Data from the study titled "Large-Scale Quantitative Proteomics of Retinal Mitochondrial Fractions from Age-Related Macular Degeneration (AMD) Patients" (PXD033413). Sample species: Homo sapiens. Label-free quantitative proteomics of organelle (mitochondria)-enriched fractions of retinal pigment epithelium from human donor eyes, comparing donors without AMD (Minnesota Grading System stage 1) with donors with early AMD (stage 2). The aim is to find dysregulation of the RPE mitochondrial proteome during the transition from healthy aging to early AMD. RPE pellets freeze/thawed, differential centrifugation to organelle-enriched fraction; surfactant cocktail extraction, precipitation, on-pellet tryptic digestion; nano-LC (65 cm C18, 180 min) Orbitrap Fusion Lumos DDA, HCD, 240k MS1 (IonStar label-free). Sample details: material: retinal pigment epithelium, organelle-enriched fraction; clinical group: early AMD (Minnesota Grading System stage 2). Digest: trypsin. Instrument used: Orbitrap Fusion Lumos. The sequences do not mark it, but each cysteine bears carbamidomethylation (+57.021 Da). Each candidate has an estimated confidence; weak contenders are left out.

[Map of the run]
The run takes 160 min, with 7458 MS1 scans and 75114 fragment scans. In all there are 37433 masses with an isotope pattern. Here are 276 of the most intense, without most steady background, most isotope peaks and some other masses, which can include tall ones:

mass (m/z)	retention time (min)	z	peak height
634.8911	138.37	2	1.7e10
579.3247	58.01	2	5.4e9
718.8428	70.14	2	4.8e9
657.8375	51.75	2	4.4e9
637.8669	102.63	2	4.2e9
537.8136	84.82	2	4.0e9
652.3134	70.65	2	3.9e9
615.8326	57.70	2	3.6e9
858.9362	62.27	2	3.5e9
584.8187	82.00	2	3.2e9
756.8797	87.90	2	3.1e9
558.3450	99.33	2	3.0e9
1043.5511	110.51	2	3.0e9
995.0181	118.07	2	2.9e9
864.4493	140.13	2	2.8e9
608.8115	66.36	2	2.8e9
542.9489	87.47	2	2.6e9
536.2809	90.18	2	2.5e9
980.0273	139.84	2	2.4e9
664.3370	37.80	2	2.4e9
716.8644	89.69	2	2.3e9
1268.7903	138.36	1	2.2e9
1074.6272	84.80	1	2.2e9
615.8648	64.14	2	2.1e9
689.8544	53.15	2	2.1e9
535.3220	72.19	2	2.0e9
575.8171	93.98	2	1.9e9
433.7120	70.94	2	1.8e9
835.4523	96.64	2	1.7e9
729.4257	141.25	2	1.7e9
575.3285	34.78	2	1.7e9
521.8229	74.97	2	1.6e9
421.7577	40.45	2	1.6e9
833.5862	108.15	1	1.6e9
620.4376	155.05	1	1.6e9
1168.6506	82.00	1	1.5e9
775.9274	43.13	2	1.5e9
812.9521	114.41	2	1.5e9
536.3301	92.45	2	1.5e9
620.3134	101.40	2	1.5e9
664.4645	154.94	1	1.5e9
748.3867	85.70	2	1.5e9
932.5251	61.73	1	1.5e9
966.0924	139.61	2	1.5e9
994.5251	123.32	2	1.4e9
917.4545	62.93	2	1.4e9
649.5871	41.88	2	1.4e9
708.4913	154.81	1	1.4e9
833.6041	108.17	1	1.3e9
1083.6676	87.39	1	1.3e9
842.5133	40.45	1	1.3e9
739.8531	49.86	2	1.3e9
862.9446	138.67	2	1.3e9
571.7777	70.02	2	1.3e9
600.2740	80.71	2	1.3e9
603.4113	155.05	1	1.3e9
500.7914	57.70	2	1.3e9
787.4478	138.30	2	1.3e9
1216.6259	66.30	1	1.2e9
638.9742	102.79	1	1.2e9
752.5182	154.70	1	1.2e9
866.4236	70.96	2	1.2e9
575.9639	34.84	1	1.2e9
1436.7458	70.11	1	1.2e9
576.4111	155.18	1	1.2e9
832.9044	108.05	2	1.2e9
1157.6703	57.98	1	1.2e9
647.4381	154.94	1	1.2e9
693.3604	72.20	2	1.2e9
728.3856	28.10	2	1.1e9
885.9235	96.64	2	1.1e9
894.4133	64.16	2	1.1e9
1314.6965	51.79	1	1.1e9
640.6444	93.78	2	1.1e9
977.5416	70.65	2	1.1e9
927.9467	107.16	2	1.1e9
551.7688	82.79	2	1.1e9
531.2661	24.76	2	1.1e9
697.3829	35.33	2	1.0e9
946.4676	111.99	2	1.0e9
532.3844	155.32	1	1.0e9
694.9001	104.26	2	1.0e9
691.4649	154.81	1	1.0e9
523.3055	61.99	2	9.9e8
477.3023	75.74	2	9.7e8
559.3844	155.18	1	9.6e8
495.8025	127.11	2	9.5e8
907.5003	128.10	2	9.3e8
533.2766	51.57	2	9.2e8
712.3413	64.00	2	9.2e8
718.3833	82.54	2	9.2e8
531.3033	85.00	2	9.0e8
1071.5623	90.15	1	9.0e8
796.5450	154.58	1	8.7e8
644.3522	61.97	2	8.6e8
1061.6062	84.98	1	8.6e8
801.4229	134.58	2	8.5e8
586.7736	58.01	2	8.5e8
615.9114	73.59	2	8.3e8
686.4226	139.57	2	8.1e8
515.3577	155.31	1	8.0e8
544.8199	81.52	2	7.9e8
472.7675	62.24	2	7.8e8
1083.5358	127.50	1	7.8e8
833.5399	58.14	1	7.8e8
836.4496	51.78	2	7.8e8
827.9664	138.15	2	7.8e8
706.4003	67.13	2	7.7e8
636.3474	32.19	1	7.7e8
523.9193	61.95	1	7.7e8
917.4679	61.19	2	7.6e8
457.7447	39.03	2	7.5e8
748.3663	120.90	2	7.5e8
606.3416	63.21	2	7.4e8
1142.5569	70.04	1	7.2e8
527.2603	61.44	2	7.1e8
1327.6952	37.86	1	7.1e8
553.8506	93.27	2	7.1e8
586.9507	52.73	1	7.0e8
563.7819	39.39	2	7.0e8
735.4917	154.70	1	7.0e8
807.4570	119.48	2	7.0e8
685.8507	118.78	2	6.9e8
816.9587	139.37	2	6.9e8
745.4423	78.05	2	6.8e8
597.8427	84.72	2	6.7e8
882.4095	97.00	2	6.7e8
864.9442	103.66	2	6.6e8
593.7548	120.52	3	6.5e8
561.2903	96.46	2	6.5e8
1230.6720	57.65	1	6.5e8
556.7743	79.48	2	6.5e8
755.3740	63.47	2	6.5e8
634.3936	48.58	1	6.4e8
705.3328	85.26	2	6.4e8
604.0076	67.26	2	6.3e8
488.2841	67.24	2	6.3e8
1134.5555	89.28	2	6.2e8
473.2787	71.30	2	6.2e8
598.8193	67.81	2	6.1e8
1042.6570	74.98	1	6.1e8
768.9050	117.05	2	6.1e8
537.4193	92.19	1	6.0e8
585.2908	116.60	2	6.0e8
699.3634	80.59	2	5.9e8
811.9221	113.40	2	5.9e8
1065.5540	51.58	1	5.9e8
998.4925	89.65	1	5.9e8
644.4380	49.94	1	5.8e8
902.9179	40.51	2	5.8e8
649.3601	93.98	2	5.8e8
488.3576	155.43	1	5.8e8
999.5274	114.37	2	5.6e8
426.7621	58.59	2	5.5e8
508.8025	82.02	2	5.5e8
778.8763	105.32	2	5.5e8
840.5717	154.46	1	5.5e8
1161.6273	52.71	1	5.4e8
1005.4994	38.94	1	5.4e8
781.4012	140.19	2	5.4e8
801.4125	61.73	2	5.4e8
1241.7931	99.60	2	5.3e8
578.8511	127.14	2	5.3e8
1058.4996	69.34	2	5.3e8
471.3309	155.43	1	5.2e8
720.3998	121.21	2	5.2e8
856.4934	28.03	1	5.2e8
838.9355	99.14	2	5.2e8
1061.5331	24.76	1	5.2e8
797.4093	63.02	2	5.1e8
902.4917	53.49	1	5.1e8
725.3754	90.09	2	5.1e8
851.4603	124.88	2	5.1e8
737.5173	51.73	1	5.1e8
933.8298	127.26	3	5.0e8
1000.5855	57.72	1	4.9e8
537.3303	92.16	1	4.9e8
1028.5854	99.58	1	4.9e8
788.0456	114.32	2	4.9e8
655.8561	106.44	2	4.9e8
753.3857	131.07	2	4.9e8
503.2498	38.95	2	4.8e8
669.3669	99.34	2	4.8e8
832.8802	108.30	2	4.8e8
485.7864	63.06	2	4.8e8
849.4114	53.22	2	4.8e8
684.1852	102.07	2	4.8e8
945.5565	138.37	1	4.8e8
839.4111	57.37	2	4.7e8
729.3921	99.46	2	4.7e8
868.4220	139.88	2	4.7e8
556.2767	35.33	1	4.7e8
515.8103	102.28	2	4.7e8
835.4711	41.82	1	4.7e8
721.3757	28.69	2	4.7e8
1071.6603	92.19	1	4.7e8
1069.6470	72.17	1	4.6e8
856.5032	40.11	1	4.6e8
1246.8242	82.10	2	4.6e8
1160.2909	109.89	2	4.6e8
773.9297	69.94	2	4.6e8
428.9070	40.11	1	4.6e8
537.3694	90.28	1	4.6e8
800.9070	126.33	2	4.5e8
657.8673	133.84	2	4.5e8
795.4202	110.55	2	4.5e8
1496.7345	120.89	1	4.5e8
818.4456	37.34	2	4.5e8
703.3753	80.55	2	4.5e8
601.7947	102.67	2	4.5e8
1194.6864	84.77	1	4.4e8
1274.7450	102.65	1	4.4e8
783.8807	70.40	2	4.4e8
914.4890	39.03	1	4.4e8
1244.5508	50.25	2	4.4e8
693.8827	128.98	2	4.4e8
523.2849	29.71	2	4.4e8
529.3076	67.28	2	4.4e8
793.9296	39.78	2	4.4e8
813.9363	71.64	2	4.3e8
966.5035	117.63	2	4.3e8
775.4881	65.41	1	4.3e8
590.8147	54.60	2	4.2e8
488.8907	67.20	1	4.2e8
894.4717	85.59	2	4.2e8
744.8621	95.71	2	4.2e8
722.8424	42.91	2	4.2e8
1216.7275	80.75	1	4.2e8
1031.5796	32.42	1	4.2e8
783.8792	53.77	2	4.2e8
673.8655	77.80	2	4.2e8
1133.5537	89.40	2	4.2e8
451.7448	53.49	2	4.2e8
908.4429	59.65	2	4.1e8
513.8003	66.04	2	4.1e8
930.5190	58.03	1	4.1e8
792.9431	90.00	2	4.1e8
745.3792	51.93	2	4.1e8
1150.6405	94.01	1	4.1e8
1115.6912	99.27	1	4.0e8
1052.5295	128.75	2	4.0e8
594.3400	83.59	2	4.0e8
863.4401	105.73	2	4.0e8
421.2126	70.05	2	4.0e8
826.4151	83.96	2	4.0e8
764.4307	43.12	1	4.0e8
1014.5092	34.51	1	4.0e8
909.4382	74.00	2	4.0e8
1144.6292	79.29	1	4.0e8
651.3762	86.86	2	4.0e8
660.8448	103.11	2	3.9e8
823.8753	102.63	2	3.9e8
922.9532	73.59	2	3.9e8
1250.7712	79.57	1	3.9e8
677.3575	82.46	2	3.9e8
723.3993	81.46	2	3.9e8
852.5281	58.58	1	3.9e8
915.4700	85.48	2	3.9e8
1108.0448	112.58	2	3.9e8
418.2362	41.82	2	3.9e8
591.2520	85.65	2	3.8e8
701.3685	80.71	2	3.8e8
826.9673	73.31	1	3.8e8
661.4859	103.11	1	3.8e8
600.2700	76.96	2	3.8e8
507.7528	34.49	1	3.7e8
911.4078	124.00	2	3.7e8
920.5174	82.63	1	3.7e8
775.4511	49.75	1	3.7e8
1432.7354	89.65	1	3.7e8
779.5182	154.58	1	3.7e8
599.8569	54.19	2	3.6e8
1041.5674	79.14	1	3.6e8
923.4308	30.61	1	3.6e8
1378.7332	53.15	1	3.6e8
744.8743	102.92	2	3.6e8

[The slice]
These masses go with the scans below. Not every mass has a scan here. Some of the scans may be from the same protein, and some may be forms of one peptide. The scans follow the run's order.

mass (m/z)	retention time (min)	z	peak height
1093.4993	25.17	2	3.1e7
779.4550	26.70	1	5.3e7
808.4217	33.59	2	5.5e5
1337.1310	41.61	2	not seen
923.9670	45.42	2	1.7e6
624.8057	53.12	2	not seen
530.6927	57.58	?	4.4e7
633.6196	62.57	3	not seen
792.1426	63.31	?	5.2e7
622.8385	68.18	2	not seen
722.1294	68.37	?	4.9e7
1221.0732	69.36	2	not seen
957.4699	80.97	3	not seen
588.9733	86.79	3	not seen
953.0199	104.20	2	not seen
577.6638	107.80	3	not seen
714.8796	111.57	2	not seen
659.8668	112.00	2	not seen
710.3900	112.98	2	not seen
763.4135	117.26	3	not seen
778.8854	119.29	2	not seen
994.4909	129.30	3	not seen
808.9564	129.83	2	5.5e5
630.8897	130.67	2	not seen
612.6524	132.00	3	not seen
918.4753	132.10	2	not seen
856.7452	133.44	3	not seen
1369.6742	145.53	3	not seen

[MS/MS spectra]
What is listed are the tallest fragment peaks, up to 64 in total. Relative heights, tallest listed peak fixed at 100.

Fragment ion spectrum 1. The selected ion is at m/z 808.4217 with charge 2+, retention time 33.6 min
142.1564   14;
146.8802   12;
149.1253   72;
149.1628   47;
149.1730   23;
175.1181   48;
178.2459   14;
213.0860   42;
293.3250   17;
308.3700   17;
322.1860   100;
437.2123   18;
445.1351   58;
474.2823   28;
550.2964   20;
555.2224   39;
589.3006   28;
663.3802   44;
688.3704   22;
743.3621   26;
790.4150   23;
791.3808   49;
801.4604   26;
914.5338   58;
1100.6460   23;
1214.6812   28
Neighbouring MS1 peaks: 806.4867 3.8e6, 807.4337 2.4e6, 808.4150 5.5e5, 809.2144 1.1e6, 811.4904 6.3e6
Possible identities: {"DSAQNSVIIVDKNGR": "high, 99%"}
Protein: Transferrin receptor protein 1 (TFRC, P02786)
Peak labels: 175.1181 y1, 474.2823 y4, 589.3006 y5, 688.3704 y6, 801.4604 y7, 914.5338 y8, 1100.6460 y10, 1214.6812 y11

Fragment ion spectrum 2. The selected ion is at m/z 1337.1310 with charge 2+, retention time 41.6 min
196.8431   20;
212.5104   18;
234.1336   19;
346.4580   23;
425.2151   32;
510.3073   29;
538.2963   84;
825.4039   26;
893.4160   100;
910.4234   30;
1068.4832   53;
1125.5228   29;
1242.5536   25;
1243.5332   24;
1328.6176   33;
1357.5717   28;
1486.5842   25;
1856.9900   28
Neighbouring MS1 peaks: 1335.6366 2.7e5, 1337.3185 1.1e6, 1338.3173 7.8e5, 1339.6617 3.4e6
Possible identities: {"SLSHLPLHSSKEDAYDGVTSENMR": "fairly high, 90%"}
Protein: Transmembrane protein 106B (TMEM106B, Q9NUM4)
Peak labels: 425.2151 b4, 510.3073 a5, 538.2963 b5, 893.4160 y8, 910.4234 b17-H2O²⁺, 1068.4832 y19²⁺, 1242.5536 y11, 1328.6176 p-NH3²⁺, 1357.5717 y12, 1486.5842 y13

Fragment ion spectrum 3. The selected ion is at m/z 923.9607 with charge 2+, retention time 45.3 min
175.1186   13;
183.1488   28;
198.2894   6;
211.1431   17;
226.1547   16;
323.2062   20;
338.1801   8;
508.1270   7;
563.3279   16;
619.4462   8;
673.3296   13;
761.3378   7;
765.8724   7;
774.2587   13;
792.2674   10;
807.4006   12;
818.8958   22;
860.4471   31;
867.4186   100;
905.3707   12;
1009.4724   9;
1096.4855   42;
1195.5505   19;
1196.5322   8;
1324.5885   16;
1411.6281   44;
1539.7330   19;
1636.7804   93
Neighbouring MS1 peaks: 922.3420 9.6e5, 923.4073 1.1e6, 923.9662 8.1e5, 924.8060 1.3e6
Possible identities: {"LPPKSEVSSDEDIQFR": "high, 99%"}
Protein: Trifunctional enzyme subunit alpha, mitochondrial (HADHA, P40939)
Peak labels: 175.1186 y1, 183.1488 a2, 211.1431 b2, 226.1547 internal PK, 323.2062 internal PPK, 563.3279 y4, 807.4006 y6, 818.8958 y14²⁺, 867.4186 y15²⁺, 1096.4855 y9, 1195.5505 y10, 1324.5885 y11, 1411.6281 y12, 1539.7330 y13, 1636.7804 y14

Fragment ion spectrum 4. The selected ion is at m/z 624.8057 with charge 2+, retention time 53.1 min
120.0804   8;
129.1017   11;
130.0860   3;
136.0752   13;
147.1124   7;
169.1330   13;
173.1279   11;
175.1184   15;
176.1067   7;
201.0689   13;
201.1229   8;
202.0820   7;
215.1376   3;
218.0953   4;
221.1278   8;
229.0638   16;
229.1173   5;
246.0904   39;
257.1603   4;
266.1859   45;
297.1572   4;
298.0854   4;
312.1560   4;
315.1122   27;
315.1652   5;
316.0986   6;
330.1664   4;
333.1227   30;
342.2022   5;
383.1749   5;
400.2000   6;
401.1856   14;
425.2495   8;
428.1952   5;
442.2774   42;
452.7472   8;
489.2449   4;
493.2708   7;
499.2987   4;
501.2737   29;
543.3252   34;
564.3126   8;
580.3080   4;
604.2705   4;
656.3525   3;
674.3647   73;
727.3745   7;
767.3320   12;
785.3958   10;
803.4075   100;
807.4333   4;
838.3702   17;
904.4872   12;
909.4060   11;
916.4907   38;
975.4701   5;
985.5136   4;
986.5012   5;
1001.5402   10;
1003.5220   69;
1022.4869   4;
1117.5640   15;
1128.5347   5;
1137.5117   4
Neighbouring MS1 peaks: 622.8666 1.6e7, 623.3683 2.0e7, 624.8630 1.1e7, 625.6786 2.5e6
Possible identities: {"MNSLEMTPAVR": "high, 99%"}
Protein: Heme oxygenase 1 (HMOX1, P09601)
Peak labels: 173.1279 internal SL-CO, 175.1184 y1, 201.1229 internal SL, 202.0820 internal NS, 218.0953 a2, 229.0638 b2-NH3, 246.0904 b2, 257.1603 y2-NH3, 297.1572 internal NSL-H2O, 312.1560 internal SLE-H2O, 315.1122 b3-H2O, 315.1652 internal NSL, 316.0986 b3-NH3, 330.1664 internal SLE, 333.1227 b3, 401.1856 internal MTPA, 425.2495 y4-NH3, 428.1952 b4-H2O, 442.2774 y4, 543.3252 y5, 656.3525 y6-H2O, 674.3647 y6, 785.3958 y7-H2O, 803.4075 y7, 916.4907 y8, 985.5136 y9-H2O, 986.5012 y9-NH3, 1003.5220 y9, 1117.5640 y10

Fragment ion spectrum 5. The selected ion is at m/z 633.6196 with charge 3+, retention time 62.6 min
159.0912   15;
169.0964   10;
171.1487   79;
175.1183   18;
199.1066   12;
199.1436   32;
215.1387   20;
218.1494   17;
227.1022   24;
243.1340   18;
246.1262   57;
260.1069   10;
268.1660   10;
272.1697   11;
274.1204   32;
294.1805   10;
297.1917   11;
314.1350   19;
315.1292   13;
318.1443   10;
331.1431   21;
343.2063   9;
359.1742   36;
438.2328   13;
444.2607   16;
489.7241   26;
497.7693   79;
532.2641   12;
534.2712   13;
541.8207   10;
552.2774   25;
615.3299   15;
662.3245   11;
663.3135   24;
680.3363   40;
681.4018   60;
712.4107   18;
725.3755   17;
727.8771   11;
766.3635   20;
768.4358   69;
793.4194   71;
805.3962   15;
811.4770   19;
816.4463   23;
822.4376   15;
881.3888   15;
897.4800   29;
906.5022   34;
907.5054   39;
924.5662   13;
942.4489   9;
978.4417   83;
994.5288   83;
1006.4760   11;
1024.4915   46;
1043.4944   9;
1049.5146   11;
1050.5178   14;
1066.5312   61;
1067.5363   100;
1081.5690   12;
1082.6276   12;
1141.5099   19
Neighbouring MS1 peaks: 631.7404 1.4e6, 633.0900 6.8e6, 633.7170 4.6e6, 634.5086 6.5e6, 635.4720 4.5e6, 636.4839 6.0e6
Possible identities: {"LGCINAEYPDSFGHYR": "fairly high, 90%"}
Protein: Alpha-1,6-mannosyl-glycoprotein 2-beta-N-acetylglucosaminyltransferase (MGAT2, Q10469)
Peak labels: 175.1183 y1, 331.1431 b3, 489.7241 y8²⁺, 532.2641 y4, 766.3635 y6, 881.3888 y7, 978.4417 y8, 1141.5099 y9
Probably co-isolated: WSPESPLQAPR/2 at m/z 634.32, with 272.1697 y2, 274.1204 b2, 343.2063 y3, 681.4018 y6, 768.4358 y7, 897.4800 y8, 994.5288 y9, 1081.5690 y10

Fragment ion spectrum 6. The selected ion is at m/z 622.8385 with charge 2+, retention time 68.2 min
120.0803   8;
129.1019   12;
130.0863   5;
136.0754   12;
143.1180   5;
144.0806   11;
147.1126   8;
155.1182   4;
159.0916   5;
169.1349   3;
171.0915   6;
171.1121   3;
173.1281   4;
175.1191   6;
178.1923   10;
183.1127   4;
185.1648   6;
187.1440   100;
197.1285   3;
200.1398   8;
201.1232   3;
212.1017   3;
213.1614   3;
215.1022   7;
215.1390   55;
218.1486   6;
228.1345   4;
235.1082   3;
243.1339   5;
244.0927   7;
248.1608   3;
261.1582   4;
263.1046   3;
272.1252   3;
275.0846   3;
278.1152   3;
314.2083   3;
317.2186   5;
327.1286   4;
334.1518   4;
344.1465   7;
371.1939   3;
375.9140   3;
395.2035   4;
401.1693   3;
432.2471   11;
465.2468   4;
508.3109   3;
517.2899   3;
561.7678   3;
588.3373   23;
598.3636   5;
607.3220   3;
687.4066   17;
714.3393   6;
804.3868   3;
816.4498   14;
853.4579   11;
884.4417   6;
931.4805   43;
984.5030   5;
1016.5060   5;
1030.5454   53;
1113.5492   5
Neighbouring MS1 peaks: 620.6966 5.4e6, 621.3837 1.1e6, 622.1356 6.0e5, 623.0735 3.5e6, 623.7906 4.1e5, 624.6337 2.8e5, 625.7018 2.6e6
Possible identities: {"TLVDEVGVDVAK": "high, 99%"}
Protein: Trifunctional enzyme subunit alpha, mitochondrial (HADHA, P40939)
Peak labels: 129.1019 y1-H2O, 130.0863 y1-NH3, 143.1180 internal VA-CO, 147.1126 y1, 171.1121 internal VA, 185.1648 internal LV-CO, 187.1440 a2, 197.1285 b2-H2O, 200.1398 y2-H2O, 201.1232 y2-NH3, 213.1614 internal LV, 215.1022 internal VD, 215.1390 b2, 218.1486 y2, 272.1252 internal GVD, 314.2083 b3, 317.2186 y3, 344.1465 internal VDE, 371.1939 internal VGVD, 401.1693 internal DEVG, 432.2471 y4, 588.3373 y6, 687.4066 y7, 816.4498 y8, 931.4805 y9, 1030.5454 y10

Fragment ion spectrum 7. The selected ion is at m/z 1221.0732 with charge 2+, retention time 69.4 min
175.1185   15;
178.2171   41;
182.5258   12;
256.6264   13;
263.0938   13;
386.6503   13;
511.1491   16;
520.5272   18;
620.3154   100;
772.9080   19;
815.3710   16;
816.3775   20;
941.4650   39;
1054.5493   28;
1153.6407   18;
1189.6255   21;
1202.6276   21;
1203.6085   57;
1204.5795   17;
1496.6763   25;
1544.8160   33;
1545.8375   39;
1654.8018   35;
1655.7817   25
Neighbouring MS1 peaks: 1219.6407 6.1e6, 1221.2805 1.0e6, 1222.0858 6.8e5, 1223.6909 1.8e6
Possible identities: {"LKQQECPECDVLSLGTYSASR": "fairly high, 90%"}
Protein: Alpha-1,6-mannosyl-glycoprotein 2-beta-N-acetylglucosaminyltransferase (MGAT2, Q10469)
Peak labels: 175.1185 y1, 941.4650 y9, 1054.5493 y10

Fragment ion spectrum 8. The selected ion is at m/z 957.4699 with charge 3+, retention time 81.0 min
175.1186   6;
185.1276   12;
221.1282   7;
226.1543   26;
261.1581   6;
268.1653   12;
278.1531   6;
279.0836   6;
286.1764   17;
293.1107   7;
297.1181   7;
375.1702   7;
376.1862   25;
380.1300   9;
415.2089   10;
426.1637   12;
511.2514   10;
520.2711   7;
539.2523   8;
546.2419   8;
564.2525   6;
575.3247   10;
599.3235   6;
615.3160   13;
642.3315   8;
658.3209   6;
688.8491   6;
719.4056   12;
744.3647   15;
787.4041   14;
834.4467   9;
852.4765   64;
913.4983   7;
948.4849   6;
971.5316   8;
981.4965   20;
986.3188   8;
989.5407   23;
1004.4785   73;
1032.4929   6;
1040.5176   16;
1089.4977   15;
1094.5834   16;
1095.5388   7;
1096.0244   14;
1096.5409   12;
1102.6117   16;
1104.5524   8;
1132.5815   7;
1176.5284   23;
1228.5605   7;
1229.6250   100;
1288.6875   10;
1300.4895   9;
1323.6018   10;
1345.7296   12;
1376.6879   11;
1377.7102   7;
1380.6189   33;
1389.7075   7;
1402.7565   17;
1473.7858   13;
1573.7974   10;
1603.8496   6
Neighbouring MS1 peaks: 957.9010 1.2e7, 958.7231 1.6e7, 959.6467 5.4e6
Possible identities: {"LATMM[Oxidation]VQGQEYEAGGSVIHPLNLHMK": "medium, 65%", "LATM[Oxidation]MVQGQEYEAGGSVIHPLNLHMK": "very low, 35%"}
Too few site-determining ions to place the modification firmly.
Protein: Prenylcysteine oxidase 1 (PCYOX1, Q9UHG3)
Peak labels, taking the likeliest candidate: 185.1276 b2, 268.1653 b3-H2O, 278.1531 y2, 286.1764 b3, 375.1702 internal M[Oxidation]VQ, 380.1300 internal TMM[Oxidation], 415.2089 y3, 546.2419 b5-H2O, 564.2525 b5, 575.3247 internal PLNLH, 599.3235 b6-CH4SO, 642.3315 y5, 852.4765 y7, 989.5407 y8, 1040.5176 y19²⁺, 1095.5388 y20-H2O²⁺, 1096.0244 y20-NH3²⁺, 1102.6117 y9, 1104.5524 y20²⁺, 1345.7296 y12, 1402.7565 y13, 1473.7858 y14
Probably co-isolated: LFDYFPKPYPNSEAAR/2 at m/z 957.97, with 175.1186 y1, 261.1581 b2, 376.1862 b3, 539.2523 b4, 744.3647 y7, 1004.4785 y9, 1229.6250 y11, 1376.6879 y12

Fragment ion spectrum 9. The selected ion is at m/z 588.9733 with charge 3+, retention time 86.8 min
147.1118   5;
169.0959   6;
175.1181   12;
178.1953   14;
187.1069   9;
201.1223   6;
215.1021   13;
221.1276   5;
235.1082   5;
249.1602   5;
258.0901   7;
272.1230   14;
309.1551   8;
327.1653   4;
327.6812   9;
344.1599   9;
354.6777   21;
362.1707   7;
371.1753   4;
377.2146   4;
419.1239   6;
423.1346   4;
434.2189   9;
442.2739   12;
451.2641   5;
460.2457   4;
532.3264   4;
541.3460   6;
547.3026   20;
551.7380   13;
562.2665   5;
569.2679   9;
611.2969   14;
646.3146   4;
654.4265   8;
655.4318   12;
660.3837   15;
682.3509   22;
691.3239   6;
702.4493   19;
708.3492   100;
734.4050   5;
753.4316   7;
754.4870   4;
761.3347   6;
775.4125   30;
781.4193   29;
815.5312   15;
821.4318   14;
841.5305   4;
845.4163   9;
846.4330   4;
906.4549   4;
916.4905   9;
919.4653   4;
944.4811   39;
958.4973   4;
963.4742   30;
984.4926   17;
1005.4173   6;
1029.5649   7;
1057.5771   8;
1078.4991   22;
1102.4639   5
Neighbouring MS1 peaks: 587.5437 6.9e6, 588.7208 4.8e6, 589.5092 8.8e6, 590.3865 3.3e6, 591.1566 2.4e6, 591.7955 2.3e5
Possible identities: {"GPREEIVYLPCIYR": "high, 99%"}
Protein: Methanethiol oxidase (SELENBP1, Q13228)
Peak labels: 175.1181 y1, 354.6777 y5²⁺, 371.1753 internal LPC, 451.2641 y3, 569.2679 b5, 611.2969 y4, 682.3509 b6, 691.3239 y5-NH3, 708.3492 y5, 781.4193 b7, 821.4318 y6, 916.4905 a8, 944.4811 b8, 984.4926 y7

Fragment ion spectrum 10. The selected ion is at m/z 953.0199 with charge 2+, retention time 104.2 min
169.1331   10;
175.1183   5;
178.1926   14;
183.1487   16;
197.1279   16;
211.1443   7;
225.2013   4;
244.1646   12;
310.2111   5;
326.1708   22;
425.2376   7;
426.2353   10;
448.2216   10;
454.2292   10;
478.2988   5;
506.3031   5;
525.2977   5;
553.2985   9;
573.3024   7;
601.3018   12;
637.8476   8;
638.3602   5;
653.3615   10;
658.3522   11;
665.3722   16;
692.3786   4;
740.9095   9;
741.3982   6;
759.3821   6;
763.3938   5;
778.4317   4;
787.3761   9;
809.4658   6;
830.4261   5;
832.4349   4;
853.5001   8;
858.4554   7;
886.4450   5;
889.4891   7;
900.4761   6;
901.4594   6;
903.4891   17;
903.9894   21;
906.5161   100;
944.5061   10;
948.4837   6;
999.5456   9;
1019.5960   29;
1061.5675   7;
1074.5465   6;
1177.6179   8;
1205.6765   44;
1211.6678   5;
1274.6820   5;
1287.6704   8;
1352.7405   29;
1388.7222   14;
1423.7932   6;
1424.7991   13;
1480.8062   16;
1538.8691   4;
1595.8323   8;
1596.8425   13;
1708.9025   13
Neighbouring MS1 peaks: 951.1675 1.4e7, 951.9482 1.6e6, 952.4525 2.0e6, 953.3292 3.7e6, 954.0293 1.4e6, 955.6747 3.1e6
Possible identities: {"VPLDGAFWIPRPPAGSPK": "high, 99%"}
Protein: Interferon-induced transmembrane protein 10 (IFITM10, A6NMD0)
Peak labels: 169.1331 a2, 183.1487 internal PL-CO, 197.1279 b2, 211.1443 internal PL, 244.1646 y2, 310.2111 b3, 326.1708 internal PLD, 425.2376 b4, 454.2292 internal PLDGA, 553.2985 b6, 601.3018 internal PLDGAF, 653.3615 y7, 740.9095 y14²⁺, 809.4658 y8, 858.4554 a8, 886.4450 b8, 889.4891 y9-NH3, 903.4891 y17²⁺, 903.9894 y17²⁺ M+1, 906.5161 y9, 944.5061 p-NH3²⁺, 999.5456 b9, 1019.5960 y10, 1205.6765 y11, 1352.7405 y12, 1423.7932 y13, 1480.8062 y14, 1595.8323 y15, 1596.8425 y15 M+1, 1708.9025 y16

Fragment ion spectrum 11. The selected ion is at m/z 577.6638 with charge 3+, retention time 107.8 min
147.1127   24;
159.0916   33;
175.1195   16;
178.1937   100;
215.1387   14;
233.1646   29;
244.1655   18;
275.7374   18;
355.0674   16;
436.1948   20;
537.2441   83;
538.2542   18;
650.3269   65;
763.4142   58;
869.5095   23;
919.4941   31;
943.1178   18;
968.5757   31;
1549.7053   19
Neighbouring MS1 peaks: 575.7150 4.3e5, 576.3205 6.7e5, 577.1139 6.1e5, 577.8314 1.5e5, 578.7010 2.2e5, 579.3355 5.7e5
Possible identities: {"EKVLQTLGVLLTTCR": "high, 99%"}
Protein: Nucleotide exchange factor SIL1 (SIL1, Q9H173)
Peak labels: 175.1195 y1, 215.1387 internal TL, 436.1948 y3, 537.2441 y4, 650.3269 y5, 763.4142 y6, 869.5095 b8, 919.4941 y8, 968.5757 b9

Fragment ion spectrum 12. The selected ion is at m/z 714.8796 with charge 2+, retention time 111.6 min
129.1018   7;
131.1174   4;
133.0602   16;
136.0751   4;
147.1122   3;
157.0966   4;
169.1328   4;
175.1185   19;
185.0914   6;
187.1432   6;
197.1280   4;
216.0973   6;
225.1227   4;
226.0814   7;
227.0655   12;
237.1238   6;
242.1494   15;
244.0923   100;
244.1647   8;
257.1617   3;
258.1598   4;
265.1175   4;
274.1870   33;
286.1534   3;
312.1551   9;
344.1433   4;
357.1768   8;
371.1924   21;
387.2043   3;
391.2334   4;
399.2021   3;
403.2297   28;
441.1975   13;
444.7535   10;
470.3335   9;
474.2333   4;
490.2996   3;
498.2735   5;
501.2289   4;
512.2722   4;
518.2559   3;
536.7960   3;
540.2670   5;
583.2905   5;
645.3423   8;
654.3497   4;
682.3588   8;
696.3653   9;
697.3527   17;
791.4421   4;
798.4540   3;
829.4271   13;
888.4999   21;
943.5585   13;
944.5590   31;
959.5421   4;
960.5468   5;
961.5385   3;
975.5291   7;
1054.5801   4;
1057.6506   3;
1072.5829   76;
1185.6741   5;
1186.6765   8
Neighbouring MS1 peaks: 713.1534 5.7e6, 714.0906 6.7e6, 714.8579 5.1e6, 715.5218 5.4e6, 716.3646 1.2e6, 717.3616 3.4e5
Possible identities: {"DQIPSPGLMVFPK": "high, 99%"}
Protein: Sodium/potassium-transporting ATPase subunit beta-3 (ATP1B3, P54709)
Peak labels: 129.1018 y1-H2O, 147.1122 y1, 157.0966 internal PS-CO, 185.0914 internal PS, 216.0973 a2, 226.0814 b2-H2O, 227.0655 b2-NH3, 242.1494 internal QI, 244.0923 b2, 244.1647 y2, 357.1768 b3, 391.2334 y3, 399.2021 internal PGLM, 444.7535 y8²⁺, 490.2996 y4, 498.2735 internal PGLMV, 536.7960 y10²⁺, 583.2905 internal PSPGLM, 645.3423 internal PGLMVF, 791.4421 y7, 888.4999 y8, 975.5291 y9, 1054.5801 y10-H2O, 1072.5829 y10, 1185.6741 y11

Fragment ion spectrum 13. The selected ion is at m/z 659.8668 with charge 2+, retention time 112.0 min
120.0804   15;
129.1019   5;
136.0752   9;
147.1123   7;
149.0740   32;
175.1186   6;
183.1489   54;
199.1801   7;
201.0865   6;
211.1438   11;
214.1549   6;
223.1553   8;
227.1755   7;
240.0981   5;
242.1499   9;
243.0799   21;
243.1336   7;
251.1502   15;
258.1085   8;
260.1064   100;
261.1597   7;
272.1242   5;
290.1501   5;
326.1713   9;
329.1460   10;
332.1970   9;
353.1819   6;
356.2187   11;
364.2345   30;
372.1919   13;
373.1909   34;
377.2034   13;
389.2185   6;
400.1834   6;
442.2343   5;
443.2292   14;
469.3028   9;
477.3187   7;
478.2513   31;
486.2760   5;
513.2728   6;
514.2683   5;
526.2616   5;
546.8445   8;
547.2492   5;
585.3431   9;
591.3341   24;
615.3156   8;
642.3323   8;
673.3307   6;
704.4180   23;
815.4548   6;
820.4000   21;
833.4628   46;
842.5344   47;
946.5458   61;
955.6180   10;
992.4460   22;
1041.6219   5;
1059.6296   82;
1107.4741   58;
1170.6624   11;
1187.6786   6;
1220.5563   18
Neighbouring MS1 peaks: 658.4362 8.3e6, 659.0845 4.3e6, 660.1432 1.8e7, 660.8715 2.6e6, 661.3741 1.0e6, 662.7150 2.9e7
Possible identities: {"MQLLEIITTEK": "high, 99%"}
Protein: Trifunctional enzyme subunit alpha, mitochondrial (HADHA, P40939)
Peak labels: 129.1019 y1-H2O, 147.1123 y1, 199.1801 internal LL-CO, 214.1549 internal QL-CO, 227.1755 internal LL, 242.1499 internal QL, 243.0799 b2-NH3, 243.1336 internal LE, 260.1064 b2, 356.2187 internal LLE, 373.1909 b3, 377.2034 y3, 469.3028 internal LLEI, 478.2513 y4, 486.2760 b4, 585.3431 y10-H2O²⁺, 591.3341 y5, 615.3156 b5, 704.4180 y6, 815.4548 y7-H2O, 833.4628 y7, 946.5458 y8, 1041.6219 y9-H2O, 1059.6296 y9, 1170.6624 y10-NH3, 1187.6786 y10

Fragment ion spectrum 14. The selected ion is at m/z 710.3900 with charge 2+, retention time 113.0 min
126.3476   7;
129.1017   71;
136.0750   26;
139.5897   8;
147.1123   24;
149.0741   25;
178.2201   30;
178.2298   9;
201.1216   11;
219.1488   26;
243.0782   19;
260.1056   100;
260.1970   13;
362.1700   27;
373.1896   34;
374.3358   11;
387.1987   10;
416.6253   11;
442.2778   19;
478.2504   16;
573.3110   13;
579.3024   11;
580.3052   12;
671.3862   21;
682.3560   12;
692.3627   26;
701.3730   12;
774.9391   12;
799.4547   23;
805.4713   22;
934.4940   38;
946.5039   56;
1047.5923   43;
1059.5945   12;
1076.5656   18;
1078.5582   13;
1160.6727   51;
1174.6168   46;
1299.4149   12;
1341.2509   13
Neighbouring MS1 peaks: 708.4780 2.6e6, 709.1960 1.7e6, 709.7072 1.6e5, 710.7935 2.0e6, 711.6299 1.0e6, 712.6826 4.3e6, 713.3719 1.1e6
Against scan 13, the neutral mass is about 101.05 Da heavier. Shared peaks include scan 13's b2 and b3. Shifted by that mass: scan 13's y3 to 478.2504 (y4 here), y4 to 579.3024 (y5 here), y6 to 805.4713 (y7 here), y8 to 1047.5923 (y9 here), y9 to 1160.6727 (y10 here).
Possible identities: {"MQLLEIITTEKT": "high, 99%"}
Protein: Trifunctional enzyme subunit alpha, mitochondrial (HADHA, P40939)
Peak labels: 243.0782 b2-NH3, 260.1056 b2, 373.1896 b3, 478.2504 y4, 579.3024 y5, 805.4713 y7, 1047.5923 y9, 1160.6727 y10

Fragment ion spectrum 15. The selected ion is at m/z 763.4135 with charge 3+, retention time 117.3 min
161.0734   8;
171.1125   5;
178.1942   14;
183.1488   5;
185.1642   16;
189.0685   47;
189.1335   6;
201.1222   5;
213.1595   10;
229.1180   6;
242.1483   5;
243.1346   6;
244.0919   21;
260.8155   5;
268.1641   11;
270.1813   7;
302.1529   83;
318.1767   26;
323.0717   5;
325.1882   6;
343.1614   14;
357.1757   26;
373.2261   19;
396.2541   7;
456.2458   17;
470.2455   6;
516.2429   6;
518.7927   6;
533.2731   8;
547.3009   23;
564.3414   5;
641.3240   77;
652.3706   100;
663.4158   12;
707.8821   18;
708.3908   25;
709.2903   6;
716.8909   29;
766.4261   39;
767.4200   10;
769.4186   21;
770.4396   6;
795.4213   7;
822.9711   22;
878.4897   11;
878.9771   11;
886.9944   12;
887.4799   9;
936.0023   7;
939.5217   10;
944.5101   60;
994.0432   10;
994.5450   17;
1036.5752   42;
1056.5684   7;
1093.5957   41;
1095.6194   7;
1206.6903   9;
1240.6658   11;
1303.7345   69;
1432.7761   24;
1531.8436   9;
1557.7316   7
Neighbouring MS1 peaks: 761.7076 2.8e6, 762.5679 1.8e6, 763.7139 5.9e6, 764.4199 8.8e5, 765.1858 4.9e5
Possible identities: {"MGLVDQLVEPLGPGLKPPEER[Methyl]": "medium, 65%", "MGLVDQLVEPLGPGLKPPEE[Methyl]R": "very low, 20%"}
Too few site-determining ions to place the modification firmly.
Protein: Trifunctional enzyme subunit alpha, mitochondrial (HADHA, P40939)
Peak labels, taking the likeliest candidate: 161.0734 a2, 171.1125 internal GL, 185.1642 internal LV-CO, 189.0685 b2, 189.1335 y1, 201.1222 internal VE-CO, 213.1595 internal LV, 229.1180 internal VE, 242.1483 internal QL, 244.0919 internal DQ, 268.1641 internal PLG, 270.1813 internal GLV, 302.1529 b3, 318.1767 y2, 325.1882 internal LGPG, 343.1614 internal VDQ, 357.1757 internal DQL, 456.2458 internal LVDQ, 516.2429 b5, 518.7927 y9²⁺, 547.3009 y10²⁺, 641.3240 y5, 652.3706 y12²⁺, 707.8821 y13-H2O²⁺, 716.8909 y13²⁺, 766.4261 y14²⁺, 769.4186 y6, 822.9711 y15²⁺, 878.4897 y16-NH3²⁺, 886.9944 y16²⁺, 936.0023 y17-NH3²⁺, 939.5217 y8, 944.5101 y17²⁺, 994.0432 y18²⁺, 994.5450 y18²⁺ M+1, 1036.5752 y9, 1093.5957 y10, 1206.6903 y11, 1303.7345 y12, 1432.7761 y13, 1531.8436 y14

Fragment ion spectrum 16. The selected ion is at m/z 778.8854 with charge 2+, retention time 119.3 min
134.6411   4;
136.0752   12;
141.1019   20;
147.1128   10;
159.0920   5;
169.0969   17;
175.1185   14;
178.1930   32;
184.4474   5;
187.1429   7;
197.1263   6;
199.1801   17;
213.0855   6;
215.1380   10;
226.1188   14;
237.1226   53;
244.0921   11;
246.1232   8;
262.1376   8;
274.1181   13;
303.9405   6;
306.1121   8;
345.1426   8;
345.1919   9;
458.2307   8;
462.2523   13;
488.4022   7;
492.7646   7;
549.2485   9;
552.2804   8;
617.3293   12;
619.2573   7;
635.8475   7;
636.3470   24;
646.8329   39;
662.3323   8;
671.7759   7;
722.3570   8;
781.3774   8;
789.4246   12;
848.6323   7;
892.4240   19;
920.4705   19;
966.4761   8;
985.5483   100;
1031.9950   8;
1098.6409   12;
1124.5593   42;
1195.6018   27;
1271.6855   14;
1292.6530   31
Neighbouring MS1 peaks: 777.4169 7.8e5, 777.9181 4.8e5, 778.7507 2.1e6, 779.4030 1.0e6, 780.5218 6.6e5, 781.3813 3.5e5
Possible identities: {"TYPAGFMDVISIDK": "high, 99%"}
Protein: Small ribosomal subunit protein eS4, X isoform (RPS4X, P62701)
Peak labels: 136.0752 Y immonium, 147.1128 y1, 226.1188 internal PAG, 237.1226 a2, 262.1376 y2, 462.2523 y4, 646.8329 y12²⁺, 789.4246 y7, 920.4705 y8, 1124.5593 y10, 1195.6018 y11, 1292.6530 y12

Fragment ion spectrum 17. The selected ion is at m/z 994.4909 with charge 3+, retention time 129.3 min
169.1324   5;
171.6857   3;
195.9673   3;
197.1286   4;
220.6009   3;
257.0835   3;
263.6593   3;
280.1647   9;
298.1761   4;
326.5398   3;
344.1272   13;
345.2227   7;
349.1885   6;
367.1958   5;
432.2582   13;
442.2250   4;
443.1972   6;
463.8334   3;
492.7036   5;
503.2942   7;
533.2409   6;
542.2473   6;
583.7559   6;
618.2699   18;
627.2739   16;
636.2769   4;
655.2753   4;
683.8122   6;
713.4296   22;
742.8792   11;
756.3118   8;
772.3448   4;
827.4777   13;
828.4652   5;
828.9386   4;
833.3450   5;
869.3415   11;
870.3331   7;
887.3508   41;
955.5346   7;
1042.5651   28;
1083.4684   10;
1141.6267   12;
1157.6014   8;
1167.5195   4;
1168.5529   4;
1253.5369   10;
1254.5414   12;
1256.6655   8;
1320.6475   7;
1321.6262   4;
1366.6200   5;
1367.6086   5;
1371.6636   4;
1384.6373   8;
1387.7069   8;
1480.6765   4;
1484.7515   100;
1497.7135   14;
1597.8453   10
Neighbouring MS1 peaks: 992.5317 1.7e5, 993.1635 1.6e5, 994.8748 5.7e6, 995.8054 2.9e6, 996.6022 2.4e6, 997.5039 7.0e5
Possible identities: {"CQTHQTMPVTSILPMDVSQNPLASGRI": "high, 99%"}
Protein: Visual pigment-like receptor peropsin (RRH, O14718)
Peak labels: 169.1324 internal PV-CO, 197.1286 internal PV, 280.1647 internal PVT-H2O, 298.1761 internal PVT, 344.1272 internal PMD, 345.2227 y3, 432.2582 y4, 443.1972 internal PMDV, 492.7036 b8²⁺, 503.2942 y5, 533.2409 b9-H2O²⁺, 542.2473 b9²⁺, 583.7559 b10-H2O²⁺, 627.2739 b11-H2O²⁺, 636.2769 b11²⁺, 683.8122 b12-H2O²⁺, 713.4296 y7, 742.8792 y14²⁺, 756.3118 b6, 827.4777 y8, 869.3415 b7-H2O, 870.3331 b7-NH3, 887.3508 b7, 955.5346 y9, 1042.5651 y10, 1083.4684 b9, 1141.6267 y11, 1253.5369 b11-H2O, 1254.5414 b11-NH3, 1256.6655 y12, 1366.6200 b12-H2O, 1367.6086 b12-NH3, 1384.6373 b12, 1387.7069 y13, 1480.6765 b13-NH3, 1484.7515 y14, 1497.7135 b13, 1597.8453 y15

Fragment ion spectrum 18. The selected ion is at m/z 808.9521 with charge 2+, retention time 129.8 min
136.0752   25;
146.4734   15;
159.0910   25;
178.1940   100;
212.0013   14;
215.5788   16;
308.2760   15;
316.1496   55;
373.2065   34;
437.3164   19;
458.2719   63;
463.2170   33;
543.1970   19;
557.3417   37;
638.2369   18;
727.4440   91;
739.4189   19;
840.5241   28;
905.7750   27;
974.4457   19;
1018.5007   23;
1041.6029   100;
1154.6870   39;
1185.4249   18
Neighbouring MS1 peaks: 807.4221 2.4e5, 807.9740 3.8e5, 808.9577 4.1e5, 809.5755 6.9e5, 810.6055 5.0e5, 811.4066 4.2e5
Possible identities: {"SDLFINSIGIVPSVR": "high, 99%"}
Protein: Prenylcysteine oxidase 1 (PCYOX1, Q9UHG3)
Peak labels: 316.1496 b3, 458.2719 y4, 463.2170 b4, 557.3417 y5, 727.4440 y7, 840.5241 y8, 1041.6029 y10, 1154.6870 y11

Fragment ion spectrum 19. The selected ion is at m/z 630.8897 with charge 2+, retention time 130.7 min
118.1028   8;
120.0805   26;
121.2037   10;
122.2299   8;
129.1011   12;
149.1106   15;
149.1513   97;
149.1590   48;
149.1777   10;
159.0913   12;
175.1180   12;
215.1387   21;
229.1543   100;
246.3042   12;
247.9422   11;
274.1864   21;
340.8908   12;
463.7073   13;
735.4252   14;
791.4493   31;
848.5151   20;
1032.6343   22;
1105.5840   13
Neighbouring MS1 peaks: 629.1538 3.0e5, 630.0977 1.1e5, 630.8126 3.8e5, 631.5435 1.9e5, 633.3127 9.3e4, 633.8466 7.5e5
Possible identities: {"KIPPPMAIIAPL": "medium, 80%"}
Protein: Visual pigment-like receptor peropsin (RRH, O14718), if the peptide is right
Peak labels: 229.1543 y2, 735.4252 b7, 848.5151 b8, 1032.6343 b10

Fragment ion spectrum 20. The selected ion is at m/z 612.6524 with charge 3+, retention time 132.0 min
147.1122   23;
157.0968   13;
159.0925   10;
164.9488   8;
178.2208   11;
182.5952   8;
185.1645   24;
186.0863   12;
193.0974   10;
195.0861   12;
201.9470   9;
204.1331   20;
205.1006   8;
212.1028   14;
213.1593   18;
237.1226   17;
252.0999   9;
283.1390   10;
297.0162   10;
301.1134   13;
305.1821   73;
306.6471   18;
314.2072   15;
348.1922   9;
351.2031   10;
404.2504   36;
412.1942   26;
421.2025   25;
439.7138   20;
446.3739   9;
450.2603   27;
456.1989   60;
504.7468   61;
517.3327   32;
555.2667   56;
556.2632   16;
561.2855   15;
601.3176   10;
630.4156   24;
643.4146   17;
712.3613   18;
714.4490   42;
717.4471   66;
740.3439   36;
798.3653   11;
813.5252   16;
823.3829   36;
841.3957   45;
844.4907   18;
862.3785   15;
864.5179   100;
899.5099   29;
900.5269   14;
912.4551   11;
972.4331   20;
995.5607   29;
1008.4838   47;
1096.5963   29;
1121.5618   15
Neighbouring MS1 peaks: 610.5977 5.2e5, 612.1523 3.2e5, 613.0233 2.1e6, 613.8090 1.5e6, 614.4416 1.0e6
Possible identities: {"HGFNVGQTMFSLLVTGK": "high, 99%"}
Protein: Rod cGMP-specific 3',5'-cyclic phosphodiesterase subunit alpha (PDE6A, P16499)
Peak labels: 147.1122 y1, 157.0968 internal VG, 185.1645 internal LV-CO, 186.0863 internal GQ, 195.0861 b2, 204.1331 y2, 213.1593 internal LV, 305.1821 y3, 306.6471 b6²⁺, 314.2072 internal SLL, 348.1922 internal FSL, 404.2504 y4, 412.1942 b8-H2O²⁺, 421.2025 b8²⁺, 456.1989 b4, 517.3327 y5, 555.2667 b5, 630.4156 y6, 717.4471 y7, 740.3439 b7, 823.3829 b8-H2O, 841.3957 b8, 864.5179 y8, 972.4331 b9, 995.5607 y9, 1096.5963 y10

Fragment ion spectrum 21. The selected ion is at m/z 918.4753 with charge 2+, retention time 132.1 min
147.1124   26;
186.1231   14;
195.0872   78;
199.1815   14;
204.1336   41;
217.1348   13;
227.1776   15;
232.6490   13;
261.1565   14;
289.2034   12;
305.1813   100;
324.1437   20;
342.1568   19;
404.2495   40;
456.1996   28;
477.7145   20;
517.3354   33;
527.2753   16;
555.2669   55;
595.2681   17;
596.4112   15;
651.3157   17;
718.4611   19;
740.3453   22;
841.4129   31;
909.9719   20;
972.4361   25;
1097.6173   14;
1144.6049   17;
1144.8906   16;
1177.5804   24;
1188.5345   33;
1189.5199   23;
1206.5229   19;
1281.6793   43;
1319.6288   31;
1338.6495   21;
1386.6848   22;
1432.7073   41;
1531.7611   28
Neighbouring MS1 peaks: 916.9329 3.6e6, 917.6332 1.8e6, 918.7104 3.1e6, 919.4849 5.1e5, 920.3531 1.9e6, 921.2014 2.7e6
The same neutral mass as scan 20, at another charge and at about the same time. Recurring here: that scan's b5, b7, b9, y1, y2, y3, y4 and y5.
Possible identities: {"HGFNVGQTMFSLLVTGK": "high, 99%"}
Protein: Rod cGMP-specific 3',5'-cyclic phosphodiesterase subunit alpha (PDE6A, P16499)
Peak labels: 147.1124 y1, 186.1231 y2-H2O, 195.0872 b2, 204.1336 y2, 305.1813 y3, 324.1437 b3-H2O, 342.1568 b3, 404.2495 y4, 456.1996 b4, 477.7145 b9-H2O²⁺, 517.3354 y5, 527.2753 a5, 555.2669 b5, 595.2681 b6-NH3, 651.3157 b12-H2O²⁺, 740.3453 b7, 909.9719 p-NH3²⁺, 972.4361 b9, 1188.5345 b11-H2O, 1189.5199 b11-NH3, 1206.5229 b11, 1281.6793 y12, 1319.6288 b12, 1432.7073 b13, 1531.7611 b14

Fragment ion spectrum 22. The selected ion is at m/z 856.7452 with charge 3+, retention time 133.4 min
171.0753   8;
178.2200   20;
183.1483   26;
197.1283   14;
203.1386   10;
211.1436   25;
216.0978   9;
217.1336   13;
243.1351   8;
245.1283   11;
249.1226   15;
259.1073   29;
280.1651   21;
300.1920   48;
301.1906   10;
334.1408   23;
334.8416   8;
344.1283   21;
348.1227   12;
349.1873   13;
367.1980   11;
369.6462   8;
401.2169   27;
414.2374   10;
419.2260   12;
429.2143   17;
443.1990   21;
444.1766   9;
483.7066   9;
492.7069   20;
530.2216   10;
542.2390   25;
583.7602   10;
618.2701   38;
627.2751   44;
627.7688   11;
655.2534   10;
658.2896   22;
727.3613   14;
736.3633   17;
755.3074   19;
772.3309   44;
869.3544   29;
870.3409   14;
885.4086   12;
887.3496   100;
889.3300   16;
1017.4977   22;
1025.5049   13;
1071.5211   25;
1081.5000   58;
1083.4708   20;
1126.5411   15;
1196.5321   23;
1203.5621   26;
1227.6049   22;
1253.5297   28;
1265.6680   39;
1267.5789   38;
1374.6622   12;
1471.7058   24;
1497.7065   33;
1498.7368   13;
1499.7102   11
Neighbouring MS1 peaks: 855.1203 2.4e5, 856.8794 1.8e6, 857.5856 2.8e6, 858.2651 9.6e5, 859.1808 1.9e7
Against scan 17, the neutral mass is about 413.24 Da lighter. Recurring here: that scan's b7, b8²⁺, b9, b9²⁺ and b13. Moved by the same mass: scan 17's y7 to 300.1920 (y3 here), y8 to 414.2374 (y4 here), y14 to 1071.5211 (y10 here).
Possible identities: {"CQTHQTMPVTSILPMDVSQNPLA": "fairly high, 90%"}
Protein: Visual pigment-like receptor peropsin (RRH, O14718)
Peak labels: 203.1386 y2, 300.1920 y3, 344.1283 internal PMD, 369.6462 b6-H2O²⁺, 414.2374 y4, 429.2143 internal TMPV, 443.1990 internal PMDV, 444.1766 b7²⁺, 483.7066 b8-H2O²⁺, 492.7069 b8²⁺, 542.2390 b9²⁺, 583.7602 b10-H2O²⁺, 627.2751 b11-H2O²⁺, 627.7688 b11-NH3²⁺, 655.2534 b5, 658.2896 internal PMDVSQ, 869.3544 b7-H2O, 887.3496 b7, 1071.5211 y10, 1083.4708 b9, 1253.5297 b11-H2O, 1497.7065 b13

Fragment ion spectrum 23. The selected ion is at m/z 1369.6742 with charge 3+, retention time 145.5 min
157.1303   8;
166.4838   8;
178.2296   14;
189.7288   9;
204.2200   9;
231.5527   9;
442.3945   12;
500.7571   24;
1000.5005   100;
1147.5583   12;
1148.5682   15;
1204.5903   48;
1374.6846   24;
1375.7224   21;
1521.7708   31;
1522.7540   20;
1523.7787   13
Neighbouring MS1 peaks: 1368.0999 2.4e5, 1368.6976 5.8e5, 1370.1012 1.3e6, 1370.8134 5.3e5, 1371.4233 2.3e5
Possible identities: {"FVNEAVMCLQEGILATPAEGDIGAVFGLGFPPCLGGPFR": "low, 60%"}
Protein: Trifunctional enzyme subunit alpha, mitochondrial (HADHA, P40939), if the peptide is right
Peak labels: 500.7571 y9²⁺, 1000.5005 y9, 1147.5583 y10, 1148.5682 y10 M+1, 1204.5903 y11, 1374.6846 y13, 1521.7708 y14

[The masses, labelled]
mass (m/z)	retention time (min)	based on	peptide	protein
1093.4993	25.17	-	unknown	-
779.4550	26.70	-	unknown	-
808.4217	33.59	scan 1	DSAQNSVIIVDKNGR	TFRC
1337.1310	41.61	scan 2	SLSHLPLHSSKEDAYDGVTSENMR	TMEM106B
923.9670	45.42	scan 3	LPPKSEVSSDEDIQFR	HADHA
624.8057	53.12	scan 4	MNSLEMTPAVR	HMOX1
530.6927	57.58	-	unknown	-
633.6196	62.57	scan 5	LGCINAEYPDSFGHYR	MGAT2
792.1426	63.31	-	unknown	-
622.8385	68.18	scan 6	TLVDEVGVDVAK	HADHA
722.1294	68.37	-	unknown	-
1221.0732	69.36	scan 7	LKQQECPECDVLSLGTYSASR	MGAT2
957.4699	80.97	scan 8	LATMM[Oxidation]VQGQEYEAGGSVIHPLNLHMK (site uncertain)	PCYOX1
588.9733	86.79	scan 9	GPREEIVYLPCIYR	SELENBP1
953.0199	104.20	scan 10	VPLDGAFWIPRPPAGSPK	IFITM10
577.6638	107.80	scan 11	EKVLQTLGVLLTTCR	SIL1
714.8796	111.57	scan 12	DQIPSPGLMVFPK	ATP1B3
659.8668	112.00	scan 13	MQLLEIITTEK	HADHA
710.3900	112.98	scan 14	MQLLEIITTEKT	HADHA
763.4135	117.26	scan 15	MGLVDQLVEPLGPGLKPPEER[Methyl] (site uncertain)	HADHA
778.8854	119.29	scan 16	TYPAGFMDVISIDK	RPS4X
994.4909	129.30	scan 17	CQTHQTMPVTSILPMDVSQNPLASGRI	RRH
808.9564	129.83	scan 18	SDLFINSIGIVPSVR	PCYOX1
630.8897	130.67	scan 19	KIPPPMAIIAPL (uncertain)	RRH, if the peptide is right
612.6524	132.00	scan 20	HGFNVGQTMFSLLVTGK	PDE6A
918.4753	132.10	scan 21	HGFNVGQTMFSLLVTGK	PDE6A
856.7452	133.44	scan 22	CQTHQTMPVTSILPMDVSQNPLA	RRH
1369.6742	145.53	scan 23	FVNEAVMCLQEGILATPAEGDIGAVFGLGFPPCLGGPFR (uncertain)	HADHA, if the peptide is right

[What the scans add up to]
- Scans 3, 6, 13, 14 and 15: 5 peptides of Trifunctional enzyme subunit alpha, mitochondrial (HADHA, P40939). These scans cover residues 215-235, 506-517, 586-597 and 661-676 of its 763 residues. Scan 23 may belong here too.
- Scans 5 and 7: 2 peptides of Alpha-1,6-mannosyl-glycoprotein 2-beta-N-acetylglucosaminyltransferase (MGAT2, Q10469). These scans cover residues 208-223 and 278-298 of its 447 residues.
- Scans 8 and 18: 2 peptides of Prenylcysteine oxidase 1 (PCYOX1, Q9UHG3). These scans cover residues 75-100 and 376-390 of its 505 residues.
- Scans 17 and 22: 2 peptides of Visual pigment-like receptor peropsin (RRH, O14718). These scans cover residues 311-337 of its 337 residues. Scan 19 may belong here too.